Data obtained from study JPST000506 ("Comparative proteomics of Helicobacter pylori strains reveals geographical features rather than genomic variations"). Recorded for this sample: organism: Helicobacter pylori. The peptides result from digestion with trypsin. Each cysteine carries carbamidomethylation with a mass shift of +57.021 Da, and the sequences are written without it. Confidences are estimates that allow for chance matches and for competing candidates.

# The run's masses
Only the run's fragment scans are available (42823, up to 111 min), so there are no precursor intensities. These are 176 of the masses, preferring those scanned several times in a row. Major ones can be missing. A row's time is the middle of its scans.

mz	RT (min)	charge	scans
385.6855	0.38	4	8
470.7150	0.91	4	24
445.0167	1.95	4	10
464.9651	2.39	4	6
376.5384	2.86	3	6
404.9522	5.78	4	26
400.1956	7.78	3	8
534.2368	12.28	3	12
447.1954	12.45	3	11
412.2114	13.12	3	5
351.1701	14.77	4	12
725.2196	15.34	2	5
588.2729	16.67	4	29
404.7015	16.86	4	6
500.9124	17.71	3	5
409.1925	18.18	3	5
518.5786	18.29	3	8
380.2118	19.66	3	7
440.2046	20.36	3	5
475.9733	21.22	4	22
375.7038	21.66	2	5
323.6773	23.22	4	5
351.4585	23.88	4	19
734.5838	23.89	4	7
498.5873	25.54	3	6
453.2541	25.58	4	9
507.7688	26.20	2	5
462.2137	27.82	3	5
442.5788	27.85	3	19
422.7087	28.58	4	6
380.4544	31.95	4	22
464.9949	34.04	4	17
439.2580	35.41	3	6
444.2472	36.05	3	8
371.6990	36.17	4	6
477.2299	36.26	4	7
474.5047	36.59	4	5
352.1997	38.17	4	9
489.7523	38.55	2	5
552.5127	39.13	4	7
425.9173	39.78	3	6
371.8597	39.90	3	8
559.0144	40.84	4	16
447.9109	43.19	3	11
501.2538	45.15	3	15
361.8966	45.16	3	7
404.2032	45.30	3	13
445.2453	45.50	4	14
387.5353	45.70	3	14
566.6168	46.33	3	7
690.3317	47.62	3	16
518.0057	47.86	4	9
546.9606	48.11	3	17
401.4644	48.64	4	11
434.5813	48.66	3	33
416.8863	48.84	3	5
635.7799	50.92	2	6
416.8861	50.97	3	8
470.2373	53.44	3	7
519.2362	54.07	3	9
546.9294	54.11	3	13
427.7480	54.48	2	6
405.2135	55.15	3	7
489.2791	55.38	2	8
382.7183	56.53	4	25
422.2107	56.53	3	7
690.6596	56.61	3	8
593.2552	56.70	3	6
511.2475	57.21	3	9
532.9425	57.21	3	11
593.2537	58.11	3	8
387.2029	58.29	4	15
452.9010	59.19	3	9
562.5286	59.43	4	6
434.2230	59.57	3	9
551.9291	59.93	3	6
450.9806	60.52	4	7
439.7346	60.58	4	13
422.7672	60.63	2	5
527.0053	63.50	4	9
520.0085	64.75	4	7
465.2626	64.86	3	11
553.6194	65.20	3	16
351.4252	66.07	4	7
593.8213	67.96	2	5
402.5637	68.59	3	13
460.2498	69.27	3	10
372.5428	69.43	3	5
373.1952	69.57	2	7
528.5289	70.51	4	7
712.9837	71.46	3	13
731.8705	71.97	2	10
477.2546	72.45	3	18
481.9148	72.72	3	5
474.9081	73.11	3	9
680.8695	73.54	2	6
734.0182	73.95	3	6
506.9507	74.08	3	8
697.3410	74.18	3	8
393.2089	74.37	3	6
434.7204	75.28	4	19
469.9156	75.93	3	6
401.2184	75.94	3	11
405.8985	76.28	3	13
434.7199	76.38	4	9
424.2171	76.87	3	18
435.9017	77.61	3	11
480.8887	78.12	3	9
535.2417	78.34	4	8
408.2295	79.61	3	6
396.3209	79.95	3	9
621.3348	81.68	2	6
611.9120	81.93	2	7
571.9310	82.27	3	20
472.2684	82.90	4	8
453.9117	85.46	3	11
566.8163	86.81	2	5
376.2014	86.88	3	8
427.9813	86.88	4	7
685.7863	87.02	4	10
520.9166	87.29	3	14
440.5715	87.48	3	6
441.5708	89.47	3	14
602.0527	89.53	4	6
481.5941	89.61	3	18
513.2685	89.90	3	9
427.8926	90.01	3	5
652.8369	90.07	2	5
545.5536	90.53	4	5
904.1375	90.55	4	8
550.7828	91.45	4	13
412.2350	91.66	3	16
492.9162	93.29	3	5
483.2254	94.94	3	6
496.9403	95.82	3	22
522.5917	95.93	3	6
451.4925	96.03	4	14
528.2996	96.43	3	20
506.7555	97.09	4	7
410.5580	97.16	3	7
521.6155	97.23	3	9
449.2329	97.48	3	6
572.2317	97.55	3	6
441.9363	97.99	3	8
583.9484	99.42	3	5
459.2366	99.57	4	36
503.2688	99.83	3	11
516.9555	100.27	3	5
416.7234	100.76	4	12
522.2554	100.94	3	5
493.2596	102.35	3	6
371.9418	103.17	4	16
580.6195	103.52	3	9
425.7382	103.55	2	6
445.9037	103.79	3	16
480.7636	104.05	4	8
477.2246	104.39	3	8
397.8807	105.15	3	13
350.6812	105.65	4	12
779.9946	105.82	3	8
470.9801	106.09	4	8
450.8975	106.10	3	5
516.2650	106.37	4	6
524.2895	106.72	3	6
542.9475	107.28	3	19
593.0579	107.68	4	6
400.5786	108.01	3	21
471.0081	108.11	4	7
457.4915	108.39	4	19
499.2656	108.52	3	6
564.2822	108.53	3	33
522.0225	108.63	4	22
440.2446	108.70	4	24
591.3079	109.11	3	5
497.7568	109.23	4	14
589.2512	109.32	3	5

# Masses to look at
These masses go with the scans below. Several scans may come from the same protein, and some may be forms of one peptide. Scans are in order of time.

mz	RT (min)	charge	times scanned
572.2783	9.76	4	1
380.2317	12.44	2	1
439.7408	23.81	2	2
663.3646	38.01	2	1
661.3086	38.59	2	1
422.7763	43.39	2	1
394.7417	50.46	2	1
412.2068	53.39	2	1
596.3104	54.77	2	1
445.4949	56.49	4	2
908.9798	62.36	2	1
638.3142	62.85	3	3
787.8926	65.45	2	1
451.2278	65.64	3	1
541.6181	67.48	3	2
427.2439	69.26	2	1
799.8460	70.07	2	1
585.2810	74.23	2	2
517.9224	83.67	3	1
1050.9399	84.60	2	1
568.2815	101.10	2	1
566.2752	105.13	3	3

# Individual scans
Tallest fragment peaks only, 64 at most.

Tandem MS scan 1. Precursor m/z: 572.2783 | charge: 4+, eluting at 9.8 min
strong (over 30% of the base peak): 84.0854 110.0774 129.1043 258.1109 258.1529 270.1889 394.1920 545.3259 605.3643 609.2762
Interpretation: unknown

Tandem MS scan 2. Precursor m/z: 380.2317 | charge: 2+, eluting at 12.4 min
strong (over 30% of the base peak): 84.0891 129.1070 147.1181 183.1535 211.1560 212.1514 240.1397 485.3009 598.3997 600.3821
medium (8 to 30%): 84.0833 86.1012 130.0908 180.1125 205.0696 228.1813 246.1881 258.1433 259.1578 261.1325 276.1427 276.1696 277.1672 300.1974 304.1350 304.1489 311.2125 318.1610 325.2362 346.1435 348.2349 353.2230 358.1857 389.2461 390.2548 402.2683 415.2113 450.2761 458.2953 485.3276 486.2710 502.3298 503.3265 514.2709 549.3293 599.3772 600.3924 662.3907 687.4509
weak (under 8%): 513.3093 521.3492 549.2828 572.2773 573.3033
Interpretation: not identified

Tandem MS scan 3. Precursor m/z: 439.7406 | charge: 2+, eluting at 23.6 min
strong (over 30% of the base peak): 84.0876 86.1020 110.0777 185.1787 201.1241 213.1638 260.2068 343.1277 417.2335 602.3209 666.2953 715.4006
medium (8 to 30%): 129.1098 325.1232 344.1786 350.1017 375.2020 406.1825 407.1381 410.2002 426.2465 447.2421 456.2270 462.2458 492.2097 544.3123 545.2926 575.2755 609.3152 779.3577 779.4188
Interpretation: VLGM[+15.9949]SDLK [confident, 99%]
From: Lipoprotein (HGK51_00405, A0ABD7CBN2)
Fragment annotation: 260.2068 y2+ +LK, 462.2458 y4+ +SD, 609.3152 y5+ +M[+15.9949], 666.2953 y6+ +G, 779.4188 y7+ +L, 213.1638 b2+ +VL, 417.2335 b4+ +GM[+15.9949], 602.3209 y6-CH4SO+

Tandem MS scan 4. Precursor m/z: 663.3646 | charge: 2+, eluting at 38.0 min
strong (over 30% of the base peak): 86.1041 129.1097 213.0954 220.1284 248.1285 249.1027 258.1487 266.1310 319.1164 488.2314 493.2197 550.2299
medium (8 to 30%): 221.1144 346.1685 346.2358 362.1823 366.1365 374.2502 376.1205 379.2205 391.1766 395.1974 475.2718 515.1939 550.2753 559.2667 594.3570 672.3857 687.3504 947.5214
Interpretation: QHILFAKPDEK [confident, 99%]
From: Glycosyltransferase family 4 protein (EC547_06005, A0AB37UYV4)
Fragment annotation: 391.1766 y3+ +DEK, 488.2314 y4+ +P, 687.3504 y6+ +AK, 947.5214 y8+ +LF, 266.1310 b2+ +QH, 379.2205 b3+ +I, 258.1487 y2-H2O+, 249.1027 b2-NH3+, 362.1823 b3-NH3+, 475.2718 b4-NH3+

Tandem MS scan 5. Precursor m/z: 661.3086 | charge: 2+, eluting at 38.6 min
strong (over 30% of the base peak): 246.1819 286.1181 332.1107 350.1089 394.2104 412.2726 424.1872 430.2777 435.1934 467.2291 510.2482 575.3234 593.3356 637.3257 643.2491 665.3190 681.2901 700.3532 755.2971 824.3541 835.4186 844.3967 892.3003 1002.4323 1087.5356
Interpretation: SM[+15.9949]DIEHYPSVK [confident, 99%]
From: Lipoprotein (HGK51_00405, A0ABD7CBN2)
Fragment annotation: 246.1819 y2+ +VK, 430.2777 y4+ +PS, 593.3356 y5+ +Y, 1087.5356 y9+, 350.1089 b3+ +SM[+15.9949]D, 412.2726 y4-H2O+, 575.3234 y5-H2O+

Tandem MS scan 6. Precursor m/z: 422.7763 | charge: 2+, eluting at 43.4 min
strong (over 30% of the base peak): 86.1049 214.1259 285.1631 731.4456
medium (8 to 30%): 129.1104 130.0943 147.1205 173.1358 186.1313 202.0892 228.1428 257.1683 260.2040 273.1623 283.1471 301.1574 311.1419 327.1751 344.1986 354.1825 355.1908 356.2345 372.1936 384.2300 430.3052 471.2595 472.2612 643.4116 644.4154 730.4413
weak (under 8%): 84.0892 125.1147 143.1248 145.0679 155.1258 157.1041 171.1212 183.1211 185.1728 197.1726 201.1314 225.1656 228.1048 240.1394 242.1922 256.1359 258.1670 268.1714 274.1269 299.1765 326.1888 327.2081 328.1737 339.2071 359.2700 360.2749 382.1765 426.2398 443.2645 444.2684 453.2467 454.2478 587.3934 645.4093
Interpretation: LSGGVAVIK via the M+1 peak [fairly confident, 90%]
From: Chaperonin GroEL (groEL, P42383)
Fragment annotation: 260.2040 y2+ +IK, 359.2700 y3+ +V, 430.3052 y4+ +A, 643.4116 y7+ +GGV, 730.4413 y8+ +S, 201.1314 b2+ +LS, 242.1922 y2-H2O+, 183.1211 b2-H2O+, 240.1394 b3-H2O+, 173.1358 a2+, 644.4154 y7+ 13C, 645.4093 y7+ 13C2, 731.4456 y8+ 13C

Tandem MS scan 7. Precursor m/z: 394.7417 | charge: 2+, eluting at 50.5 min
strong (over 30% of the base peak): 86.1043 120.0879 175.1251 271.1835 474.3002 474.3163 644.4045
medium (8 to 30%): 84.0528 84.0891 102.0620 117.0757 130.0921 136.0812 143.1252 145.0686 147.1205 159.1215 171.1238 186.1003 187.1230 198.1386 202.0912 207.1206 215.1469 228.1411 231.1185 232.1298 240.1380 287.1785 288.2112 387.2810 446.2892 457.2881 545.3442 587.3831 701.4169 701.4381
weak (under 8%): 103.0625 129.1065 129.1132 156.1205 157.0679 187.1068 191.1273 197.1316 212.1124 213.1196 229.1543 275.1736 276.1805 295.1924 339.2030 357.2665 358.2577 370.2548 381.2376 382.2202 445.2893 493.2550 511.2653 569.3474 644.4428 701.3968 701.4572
Interpretation: SGGISVLR [confident, 99%]
From: a variant or close relative of Hydroxyethylthiazole kinase (thiM, A0AB74KUK5)
Fragment annotation: 175.1251 y1+ +R, 288.2112 y2+ +L, 387.2810 y3+ +V, 474.3002 y4+ +S, 587.3831 y5+ +I, 644.4045 y6+ +G, 701.4381 y7+ +G, 202.0912 b3+ +SGG, 271.1835 y2-NH3+, 370.2548 y3-NH3+, 457.2881 y4-NH3+, 228.1411 int(GGI), 129.1132 R immonium

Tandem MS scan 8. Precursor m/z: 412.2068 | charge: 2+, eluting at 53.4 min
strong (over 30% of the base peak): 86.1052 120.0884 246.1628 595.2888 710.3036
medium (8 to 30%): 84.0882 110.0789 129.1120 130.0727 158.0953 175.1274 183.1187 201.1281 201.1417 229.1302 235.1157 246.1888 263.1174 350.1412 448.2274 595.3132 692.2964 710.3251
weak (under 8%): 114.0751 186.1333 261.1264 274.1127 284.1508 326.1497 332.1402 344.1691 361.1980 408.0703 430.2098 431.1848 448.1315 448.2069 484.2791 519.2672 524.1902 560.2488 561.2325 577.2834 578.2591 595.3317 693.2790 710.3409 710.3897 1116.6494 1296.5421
Interpretation: IDFSDAR [confident, 99%]
From: a variant or close relative of Translation initiation factor IF-2 (infB, Q9ZM46)
Fragment annotation: 175.1274 y1+ +R, 246.1628 y2+ +A, 361.1980 y3+ +D, 448.2069 y4+ +S, 595.2888 y5+ +F, 710.3036 y6+ +D, 578.2591 b5+, 158.0953 y1-NH3+, 229.1302 y2-NH3+, 344.1691 y3-NH3+, 430.2098 y4-H2O+, 431.1848 y4-NH3+, 577.2834 y5-H2O+, 692.2964 y6-H2O+, 693.2790 y6-NH3+, 560.2488 b5-H2O+, 201.1281 a2+, 350.1412 int(DFS), 129.1120 R immonium

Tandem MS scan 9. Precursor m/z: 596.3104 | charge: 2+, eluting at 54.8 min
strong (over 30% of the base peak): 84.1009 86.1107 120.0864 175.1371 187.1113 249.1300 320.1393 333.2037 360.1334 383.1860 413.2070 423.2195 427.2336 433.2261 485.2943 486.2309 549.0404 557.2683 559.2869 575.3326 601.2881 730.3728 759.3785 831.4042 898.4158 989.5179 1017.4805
Interpretation: FERPSLESAR [fairly confident, 90%]
From: Dual-specificity RNA methyltransferase RlmN (rlmN, Q9ZJI4)
Fragment annotation: 575.3326 y5+, 759.3785 y7+ +PS, 433.2261 b3+ +FER, 730.3728 b6+ +PSL, 1017.4805 b9+ +ESA, 249.1300 a2+

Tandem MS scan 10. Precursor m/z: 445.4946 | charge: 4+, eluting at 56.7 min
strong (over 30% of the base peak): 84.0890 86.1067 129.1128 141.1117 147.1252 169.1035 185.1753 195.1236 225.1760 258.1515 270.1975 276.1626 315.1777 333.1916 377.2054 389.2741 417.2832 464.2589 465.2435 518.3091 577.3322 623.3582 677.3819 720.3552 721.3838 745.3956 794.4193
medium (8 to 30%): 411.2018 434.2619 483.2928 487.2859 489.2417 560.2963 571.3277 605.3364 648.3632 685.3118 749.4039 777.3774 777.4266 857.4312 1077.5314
Interpretation: RIFTSN[+0.9840]GKEPAISTEK [leaning, 70%]; RIFTSNGKEPAISTEK via the M+1 peak [doubtful, 20%]
From: L-lactate permease (HK440_01600, A0AAE7ANG0)
Fragment annotation for the leading candidate: 276.1626 y2+ +EK, 377.2054 y3+ +T, 577.3322 y5+ +IS, 648.3632 y6+ +A, 745.3956 y7+ +P, 270.1975 b2+ +RI, 518.3091 b4+ +FT, 605.3364 b5+ +S, 720.3552 b6+ +N[+0.9840], 777.3774 b7+ +G, 258.1515 y2-H2O+, 560.2963 y5-NH3+, 857.4312 y8-NH3+, 129.1128 a1+, 389.2741 a3+, 749.4039 a7+

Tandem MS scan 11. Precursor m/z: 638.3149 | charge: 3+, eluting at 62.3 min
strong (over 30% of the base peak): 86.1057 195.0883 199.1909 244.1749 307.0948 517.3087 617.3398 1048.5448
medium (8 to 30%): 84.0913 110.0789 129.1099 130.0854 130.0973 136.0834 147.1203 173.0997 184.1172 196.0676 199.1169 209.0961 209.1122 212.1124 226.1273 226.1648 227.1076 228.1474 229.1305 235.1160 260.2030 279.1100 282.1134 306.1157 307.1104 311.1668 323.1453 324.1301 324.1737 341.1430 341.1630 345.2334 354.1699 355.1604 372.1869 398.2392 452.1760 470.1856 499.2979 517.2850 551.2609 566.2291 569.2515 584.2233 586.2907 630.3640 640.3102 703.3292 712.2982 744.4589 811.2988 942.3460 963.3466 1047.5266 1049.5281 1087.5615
Interpretation: NPEQDNKDDLNITATPK [fairly confident, 85%]; something else [doubtful, 15%]
From: a variant or close relative of Translation initiation factor IF-2 (infB, Q9ZM46)
Fragment annotation: 244.1749 y2+ +PK, 517.3087 y5+ +TAT, 630.3640 y6+ +I, 1087.5615 y10+, 341.1430 b3+ +NPE, 584.2233 b5+ +QD, 130.0854 y1-NH3+, 398.2392 y4-H2O+, 499.2979 y5-H2O+, 323.1453 b3-H2O+, 324.1301 b3-NH3+, 452.1760 b4-NH3+, 566.2291 b5-H2O+, 355.1604 int(PEQ), 470.1856 int(PEQD)

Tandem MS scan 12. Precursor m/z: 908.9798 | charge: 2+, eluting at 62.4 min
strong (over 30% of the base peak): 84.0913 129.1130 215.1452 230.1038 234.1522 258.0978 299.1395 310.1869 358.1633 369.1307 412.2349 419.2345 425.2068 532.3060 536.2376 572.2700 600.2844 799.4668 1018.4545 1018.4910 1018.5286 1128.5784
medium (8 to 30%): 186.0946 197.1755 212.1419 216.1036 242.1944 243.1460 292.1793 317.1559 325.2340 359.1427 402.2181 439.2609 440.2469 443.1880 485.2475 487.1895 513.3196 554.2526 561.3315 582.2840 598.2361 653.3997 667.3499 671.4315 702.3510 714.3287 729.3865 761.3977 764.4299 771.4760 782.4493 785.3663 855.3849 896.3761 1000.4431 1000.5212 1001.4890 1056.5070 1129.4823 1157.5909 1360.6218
Interpretation: KLSQTIQPCTQLNASK [confident, 99%]
From: Alginate lyase domain-containing protein (C2R72_04270, A0A2T6VJM6)
Fragment annotation: 234.1522 y2+ +SK, 419.2345 y4+ +NA, 532.3060 y5+ +L, 761.3977 y7+ +TQ, 1018.4910 y9+ +PC, 242.1944 b2+ +KL, 671.4315 b6+, 799.4668 b7+ +Q, 1157.5909 b10+ +PCT, 1000.5212 y9-H2O+, 1001.4890 y9-NH3+, 1128.5784 y10-H2O+, 439.2609 b4-H2O+, 440.2469 b4-NH3+, 653.3997 b6-H2O+, 782.4493 b7-NH3+, 771.4760 a7+, 359.1427 int(PCT), 487.1895 int(QPCT), 600.2844 int(PCTQL), 714.3287 int(PCTQLN)

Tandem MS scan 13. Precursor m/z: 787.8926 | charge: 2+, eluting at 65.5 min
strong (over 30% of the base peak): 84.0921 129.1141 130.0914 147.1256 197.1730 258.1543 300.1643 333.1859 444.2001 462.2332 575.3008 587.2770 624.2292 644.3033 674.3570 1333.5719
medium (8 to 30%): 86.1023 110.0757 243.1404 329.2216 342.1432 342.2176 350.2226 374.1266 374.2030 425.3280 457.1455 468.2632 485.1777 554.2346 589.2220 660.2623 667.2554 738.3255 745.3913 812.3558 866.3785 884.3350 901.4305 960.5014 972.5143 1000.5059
Interpretation: KIDEETNAVLEGEK [confident, 99%]
From: Dual-specificity RNA methyltransferase RlmN (rlmN, Q9ZJI4)
Fragment annotation: 333.1859 y3+ +GEK, 462.2332 y4+ +E, 575.3008 y5+ +L, 674.3570 y6+ +V, 745.3913 y7+ +A, 960.5014 y9+ +TN, 1333.5719 y12+ +DEE, 901.4305 b8+, 1000.5059 b9+ +V, 130.0914 y1-NH3+, 258.1543 y2-H2O+, 444.2001 y4-H2O+, 468.2632 b4-H2O+, 812.3558 b7-H2O+, 329.2216 a3+, 972.5143 a9+

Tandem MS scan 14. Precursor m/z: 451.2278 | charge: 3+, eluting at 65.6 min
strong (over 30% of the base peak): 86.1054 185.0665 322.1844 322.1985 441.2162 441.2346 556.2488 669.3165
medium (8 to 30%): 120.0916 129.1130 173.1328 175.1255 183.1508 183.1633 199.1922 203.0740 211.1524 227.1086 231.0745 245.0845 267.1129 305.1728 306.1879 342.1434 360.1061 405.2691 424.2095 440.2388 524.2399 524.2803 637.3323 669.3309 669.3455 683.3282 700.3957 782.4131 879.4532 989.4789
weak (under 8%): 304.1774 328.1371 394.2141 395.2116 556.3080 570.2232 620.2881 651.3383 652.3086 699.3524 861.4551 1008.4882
Interpretation: IDDEPILN[+0.9840]HER [confident, 99%]
From: Pyruvate flavodoxin oxidoreductase subunit gamma (porG, A0A1Q4N5G2)
Fragment annotation: 175.1255 y1+ +R, 441.2162 y3+ +HE, 556.2488 y4+ +N[+0.9840], 669.3309 y5+ +L, 782.4131 y6+ +I, 879.4532 y7+ +P, 440.2388 y7++, 1008.4882 y8+ +E, 570.2232 b5+, 683.3282 b6+ +I, 424.2095 y3-NH3+, 651.3383 y5-H2O+, 652.3086 y5-NH3+, 861.4551 y7-H2O+, 360.1061 int(DDE), 129.1130 R immonium

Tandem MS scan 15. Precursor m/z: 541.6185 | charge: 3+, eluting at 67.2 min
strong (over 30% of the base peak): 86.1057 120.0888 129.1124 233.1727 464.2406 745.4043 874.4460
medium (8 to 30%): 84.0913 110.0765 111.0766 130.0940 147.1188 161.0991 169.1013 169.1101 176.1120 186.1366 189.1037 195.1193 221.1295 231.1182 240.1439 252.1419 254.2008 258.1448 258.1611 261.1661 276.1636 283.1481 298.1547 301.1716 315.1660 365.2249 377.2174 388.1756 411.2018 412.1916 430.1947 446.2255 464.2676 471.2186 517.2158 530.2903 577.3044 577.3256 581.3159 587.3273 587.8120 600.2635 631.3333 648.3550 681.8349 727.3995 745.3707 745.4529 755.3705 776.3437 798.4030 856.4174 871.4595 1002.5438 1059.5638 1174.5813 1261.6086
Interpretation: IFTSN[+0.9840]GKEPAISTEK [confident, 98%]
From: L-lactate permease (HK440_01600, A0AAE7ANG0)
Fragment annotation: 276.1636 y2+ +EK, 377.2174 y3+ +T, 189.1037 y3++, 464.2406 y4+ +S, 577.3256 y5+ +I, 648.3550 y6+ +A, 745.4043 y7+ +P, 874.4460 y8+ +E, 1002.5438 y9+ +K, 1059.5638 y10+ +G, 530.2903 y10++, 1174.5813 y11+ +N[+0.9840], 587.8120 y11++, 1261.6086 y12+ +S, 631.3333 y12++, 681.8349 y13++ +T, 755.3705 y14++ +F, 261.1661 b2+ +IF, 258.1448 y2-H2O+, 446.2255 y4-H2O+, 727.3995 y7-H2O+, 856.4174 y8-H2O+, 233.1727 a2+, 315.1660 int(GKE), 388.1756 int(SN[+0.9840]GK), 430.1947 int(N[+0.9840]GKE)

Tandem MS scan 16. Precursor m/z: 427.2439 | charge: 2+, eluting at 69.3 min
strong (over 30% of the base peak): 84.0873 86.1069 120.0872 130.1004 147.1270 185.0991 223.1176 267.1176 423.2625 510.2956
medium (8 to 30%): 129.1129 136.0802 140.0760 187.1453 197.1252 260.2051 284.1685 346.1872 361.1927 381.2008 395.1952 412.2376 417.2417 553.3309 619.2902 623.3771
Interpretation: ETLSYLK [confident, 99%]
From: Outer membrane protein assembly factor YaeT (A0A6F8EI13)
Fragment annotation: 260.2051 y2+ +LK, 423.2625 y3+ +Y, 510.2956 y4+ +S, 623.3771 y5+ +L

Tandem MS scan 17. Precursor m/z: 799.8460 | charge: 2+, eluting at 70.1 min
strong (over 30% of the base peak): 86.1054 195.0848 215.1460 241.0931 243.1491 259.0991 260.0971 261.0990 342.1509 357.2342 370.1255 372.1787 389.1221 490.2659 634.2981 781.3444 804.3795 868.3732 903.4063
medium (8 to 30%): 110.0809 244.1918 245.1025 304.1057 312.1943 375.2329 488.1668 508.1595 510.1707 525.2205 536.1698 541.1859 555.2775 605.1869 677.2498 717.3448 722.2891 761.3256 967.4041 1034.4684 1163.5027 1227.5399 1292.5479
Interpretation: LEEEMVSM[+15.9949]SGDEVK [confident, 98%]
From: Ribosome-binding ATPase YchF (engD, A0A377IRA6)
Fragment annotation: 375.2329 y3+ +EVK, 490.2659 y4+ +D, 634.2981 y6+ +SG, 781.3444 y7+ +M[+15.9949], 868.3732 y8+ +S, 967.4041 y9+ +V, 1227.5399 y11+ +EM, 372.1787 b3+ +LEE, 717.3448 y7-CH4SO+, 804.3795 y8-CH4SO+, 215.1460 a2+

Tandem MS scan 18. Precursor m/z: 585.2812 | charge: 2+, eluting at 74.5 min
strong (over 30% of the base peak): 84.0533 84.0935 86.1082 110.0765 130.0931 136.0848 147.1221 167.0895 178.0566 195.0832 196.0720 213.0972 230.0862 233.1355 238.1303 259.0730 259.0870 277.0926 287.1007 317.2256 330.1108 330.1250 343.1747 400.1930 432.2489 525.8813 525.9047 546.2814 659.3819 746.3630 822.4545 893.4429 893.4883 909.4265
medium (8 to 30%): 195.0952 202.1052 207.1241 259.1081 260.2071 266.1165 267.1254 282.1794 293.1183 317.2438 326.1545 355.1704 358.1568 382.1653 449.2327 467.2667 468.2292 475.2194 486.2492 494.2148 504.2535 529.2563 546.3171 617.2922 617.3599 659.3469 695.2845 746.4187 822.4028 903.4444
Interpretation: EM[+15.9949]AYLNDGLK [confident, 99%]
From: DNA gyrase subunit B (gyrB, P55992)
Fragment annotation: 260.2071 y2+ +LK, 317.2256 y3+ +G, 432.2489 y4+ +D, 546.2814 y5+ +N, 659.3819 y6+ +L, 822.4545 y7+ +Y, 893.4883 y8+ +A, 277.0926 b2+ +EM[+15.9949], 130.0931 y1-NH3+, 529.2563 y5-NH3+, 259.0730 b2-H2O+, 330.1108 b3-H2O+, 287.1007 int(NDG), 400.1930 int(LNDG)

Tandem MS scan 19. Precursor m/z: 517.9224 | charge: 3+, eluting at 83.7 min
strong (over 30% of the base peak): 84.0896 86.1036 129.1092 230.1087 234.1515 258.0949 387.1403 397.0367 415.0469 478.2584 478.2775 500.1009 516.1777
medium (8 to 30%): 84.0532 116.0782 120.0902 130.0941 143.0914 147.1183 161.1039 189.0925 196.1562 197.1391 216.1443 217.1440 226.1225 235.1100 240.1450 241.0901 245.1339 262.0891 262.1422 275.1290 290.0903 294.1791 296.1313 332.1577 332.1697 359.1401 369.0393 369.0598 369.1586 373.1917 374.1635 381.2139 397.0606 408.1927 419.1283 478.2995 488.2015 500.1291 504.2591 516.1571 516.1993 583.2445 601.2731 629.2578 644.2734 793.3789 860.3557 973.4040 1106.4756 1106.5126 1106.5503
Interpretation: TSEKPCEEIPFSK [fairly confident, 90%]
From: Dihydroneopterin aldolase (BIZ48_03785, A0A1Q9J9J7)
Fragment annotation: 147.1183 y1+ +K, 234.1515 y2+ +S, 381.2139 y3+ +F, 478.2584 y4+ +P, 1106.5126 y9+, 189.0925 b2+ +TS, 216.1443 y2-H2O+

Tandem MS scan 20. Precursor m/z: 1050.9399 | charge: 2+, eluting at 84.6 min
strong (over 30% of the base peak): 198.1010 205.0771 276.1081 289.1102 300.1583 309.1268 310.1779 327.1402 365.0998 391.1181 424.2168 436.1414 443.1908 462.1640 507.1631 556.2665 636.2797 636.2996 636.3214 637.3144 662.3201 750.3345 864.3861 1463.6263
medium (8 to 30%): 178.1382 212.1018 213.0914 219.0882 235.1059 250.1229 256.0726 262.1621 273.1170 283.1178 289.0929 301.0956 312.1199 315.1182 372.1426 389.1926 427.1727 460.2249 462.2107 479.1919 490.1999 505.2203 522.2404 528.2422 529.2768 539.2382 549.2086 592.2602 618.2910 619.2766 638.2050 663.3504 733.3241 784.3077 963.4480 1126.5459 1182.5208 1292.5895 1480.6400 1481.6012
Interpretation: ACGM[+15.9949]AIGDQSMVNNPDNYK [confident, 99%]
From: Vacuolating cytotoxin autotransporter (vacA, Q48247)
Fragment annotation: 310.1779 y2+ +YK, 424.2168 y3+ +N, 539.2382 y4+ +D, 636.2996 y5+ +P, 750.3345 y6+ +N, 864.3861 y7+ +N, 963.4480 y8+ +V, 1481.6012 y13+, 289.0929 b3+ +ACG, 436.1414 b4+ +M[+15.9949], 507.1631 b5+ +A, 618.2910 y5-H2O+, 619.2766 y5-NH3+, 733.3241 y6-NH3+, 1292.5895 y11-NH3+, 1463.6263 y13-H2O+, 462.1640 int(DQSM)

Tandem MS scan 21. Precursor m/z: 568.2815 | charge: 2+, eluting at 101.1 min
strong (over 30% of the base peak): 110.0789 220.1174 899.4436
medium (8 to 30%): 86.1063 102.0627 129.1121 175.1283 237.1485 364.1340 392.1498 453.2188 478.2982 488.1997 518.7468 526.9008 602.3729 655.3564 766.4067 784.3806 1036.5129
Interpretation: VHDEFVFSR [confident, 99%]
From: Flagellar hook-associated protein 1 (hap1, Q9AM03)
Fragment annotation: 655.3564 y5+, 784.3806 y6+ +E, 899.4436 y7+ +D, 1036.5129 y8+ +H, 518.7468 y8++, 766.4067 y6-H2O+, 392.1498 int(DEF), 129.1121 R immonium

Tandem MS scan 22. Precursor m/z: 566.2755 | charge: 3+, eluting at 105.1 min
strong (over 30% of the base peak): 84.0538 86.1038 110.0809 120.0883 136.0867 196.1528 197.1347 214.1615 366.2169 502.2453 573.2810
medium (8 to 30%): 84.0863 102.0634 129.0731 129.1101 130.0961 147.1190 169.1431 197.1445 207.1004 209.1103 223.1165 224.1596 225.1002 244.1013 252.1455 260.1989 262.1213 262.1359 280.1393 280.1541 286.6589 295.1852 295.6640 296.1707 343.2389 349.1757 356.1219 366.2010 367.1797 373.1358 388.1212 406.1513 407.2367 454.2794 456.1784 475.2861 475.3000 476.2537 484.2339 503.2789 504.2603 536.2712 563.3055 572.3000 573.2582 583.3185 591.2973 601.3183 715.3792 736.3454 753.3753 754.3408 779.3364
Interpretation: none found

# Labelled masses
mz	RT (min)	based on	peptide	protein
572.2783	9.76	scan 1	unassigned	-
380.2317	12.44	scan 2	unassigned	-
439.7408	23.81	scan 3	VLGM[+15.9949]SDLK	Lipoprotein (A0ABD7CBN2)
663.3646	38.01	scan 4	QHILFAKPDEK	Glycosyltransferase family 4 protein (A0AB37UYV4)
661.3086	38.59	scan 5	SM[+15.9949]DIEHYPSVK	Lipoprotein (A0ABD7CBN2)
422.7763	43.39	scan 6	LSGGVAVIK via the M+1 peak	groEL
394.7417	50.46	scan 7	SGGISVLR	a variant or close relative of thiM
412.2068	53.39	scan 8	IDFSDAR	a variant or close relative of infB
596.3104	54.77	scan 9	FERPSLESAR	rlmN
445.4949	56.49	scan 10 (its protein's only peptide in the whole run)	RIFTSN[+0.9840]GKEPAISTEK (uncertain)	L-lactate permease (A0AAE7ANG0) (rests on one peptide)
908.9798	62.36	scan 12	KLSQTIQPCTQLNASK	Alginate lyase domain-containing protein (A0A2T6VJM6)
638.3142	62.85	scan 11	NPEQDNKDDLNITATPK	a variant or close relative of infB
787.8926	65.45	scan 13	KIDEETNAVLEGEK	rlmN
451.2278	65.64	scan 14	IDDEPILN[+0.9840]HER	porG
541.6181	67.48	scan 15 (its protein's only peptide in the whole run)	IFTSN[+0.9840]GKEPAISTEK	L-lactate permease (A0AAE7ANG0) (rests on one peptide)
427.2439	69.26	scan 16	ETLSYLK	Outer membrane protein assembly factor YaeT (A0A6F8EI13)
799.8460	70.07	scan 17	LEEEMVSM[+15.9949]SGDEVK	engD
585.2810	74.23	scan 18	EM[+15.9949]AYLNDGLK	gyrB
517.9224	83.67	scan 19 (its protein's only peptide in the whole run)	TSEKPCEEIPFSK	Dihydroneopterin aldolase (A0A1Q9J9J7) (rests on one peptide)
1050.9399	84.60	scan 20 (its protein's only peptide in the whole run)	ACGM[+15.9949]AIGDQSMVNNPDNYK	vacA (rests on one peptide)
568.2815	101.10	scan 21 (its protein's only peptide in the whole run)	VHDEFVFSR	hap1 (rests on one peptide)
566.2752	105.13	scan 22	unassigned	-

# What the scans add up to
- Scans 3 and 5: 2 peptides of Lipoprotein (HGK51_00405, A0ABD7CBN2). These scans cover residues 112-122 and 437-444 of its 457 residues.
- Scans 8 and 11: 2 peptides of Translation initiation factor IF-2 (infB, Q9ZM46) or of its close relatives.
- Scans 9 and 13: 2 peptides of Dual-specificity RNA methyltransferase RlmN (rlmN, Q9ZJI4). These scans cover residues 99-112 and 309-318 of its 357 residues.
- Scans 10 and 15: 2 peptides of L-lactate permease (HK440_01600, A0AAE7ANG0). These scans cover residues 272-287 of its 549 residues.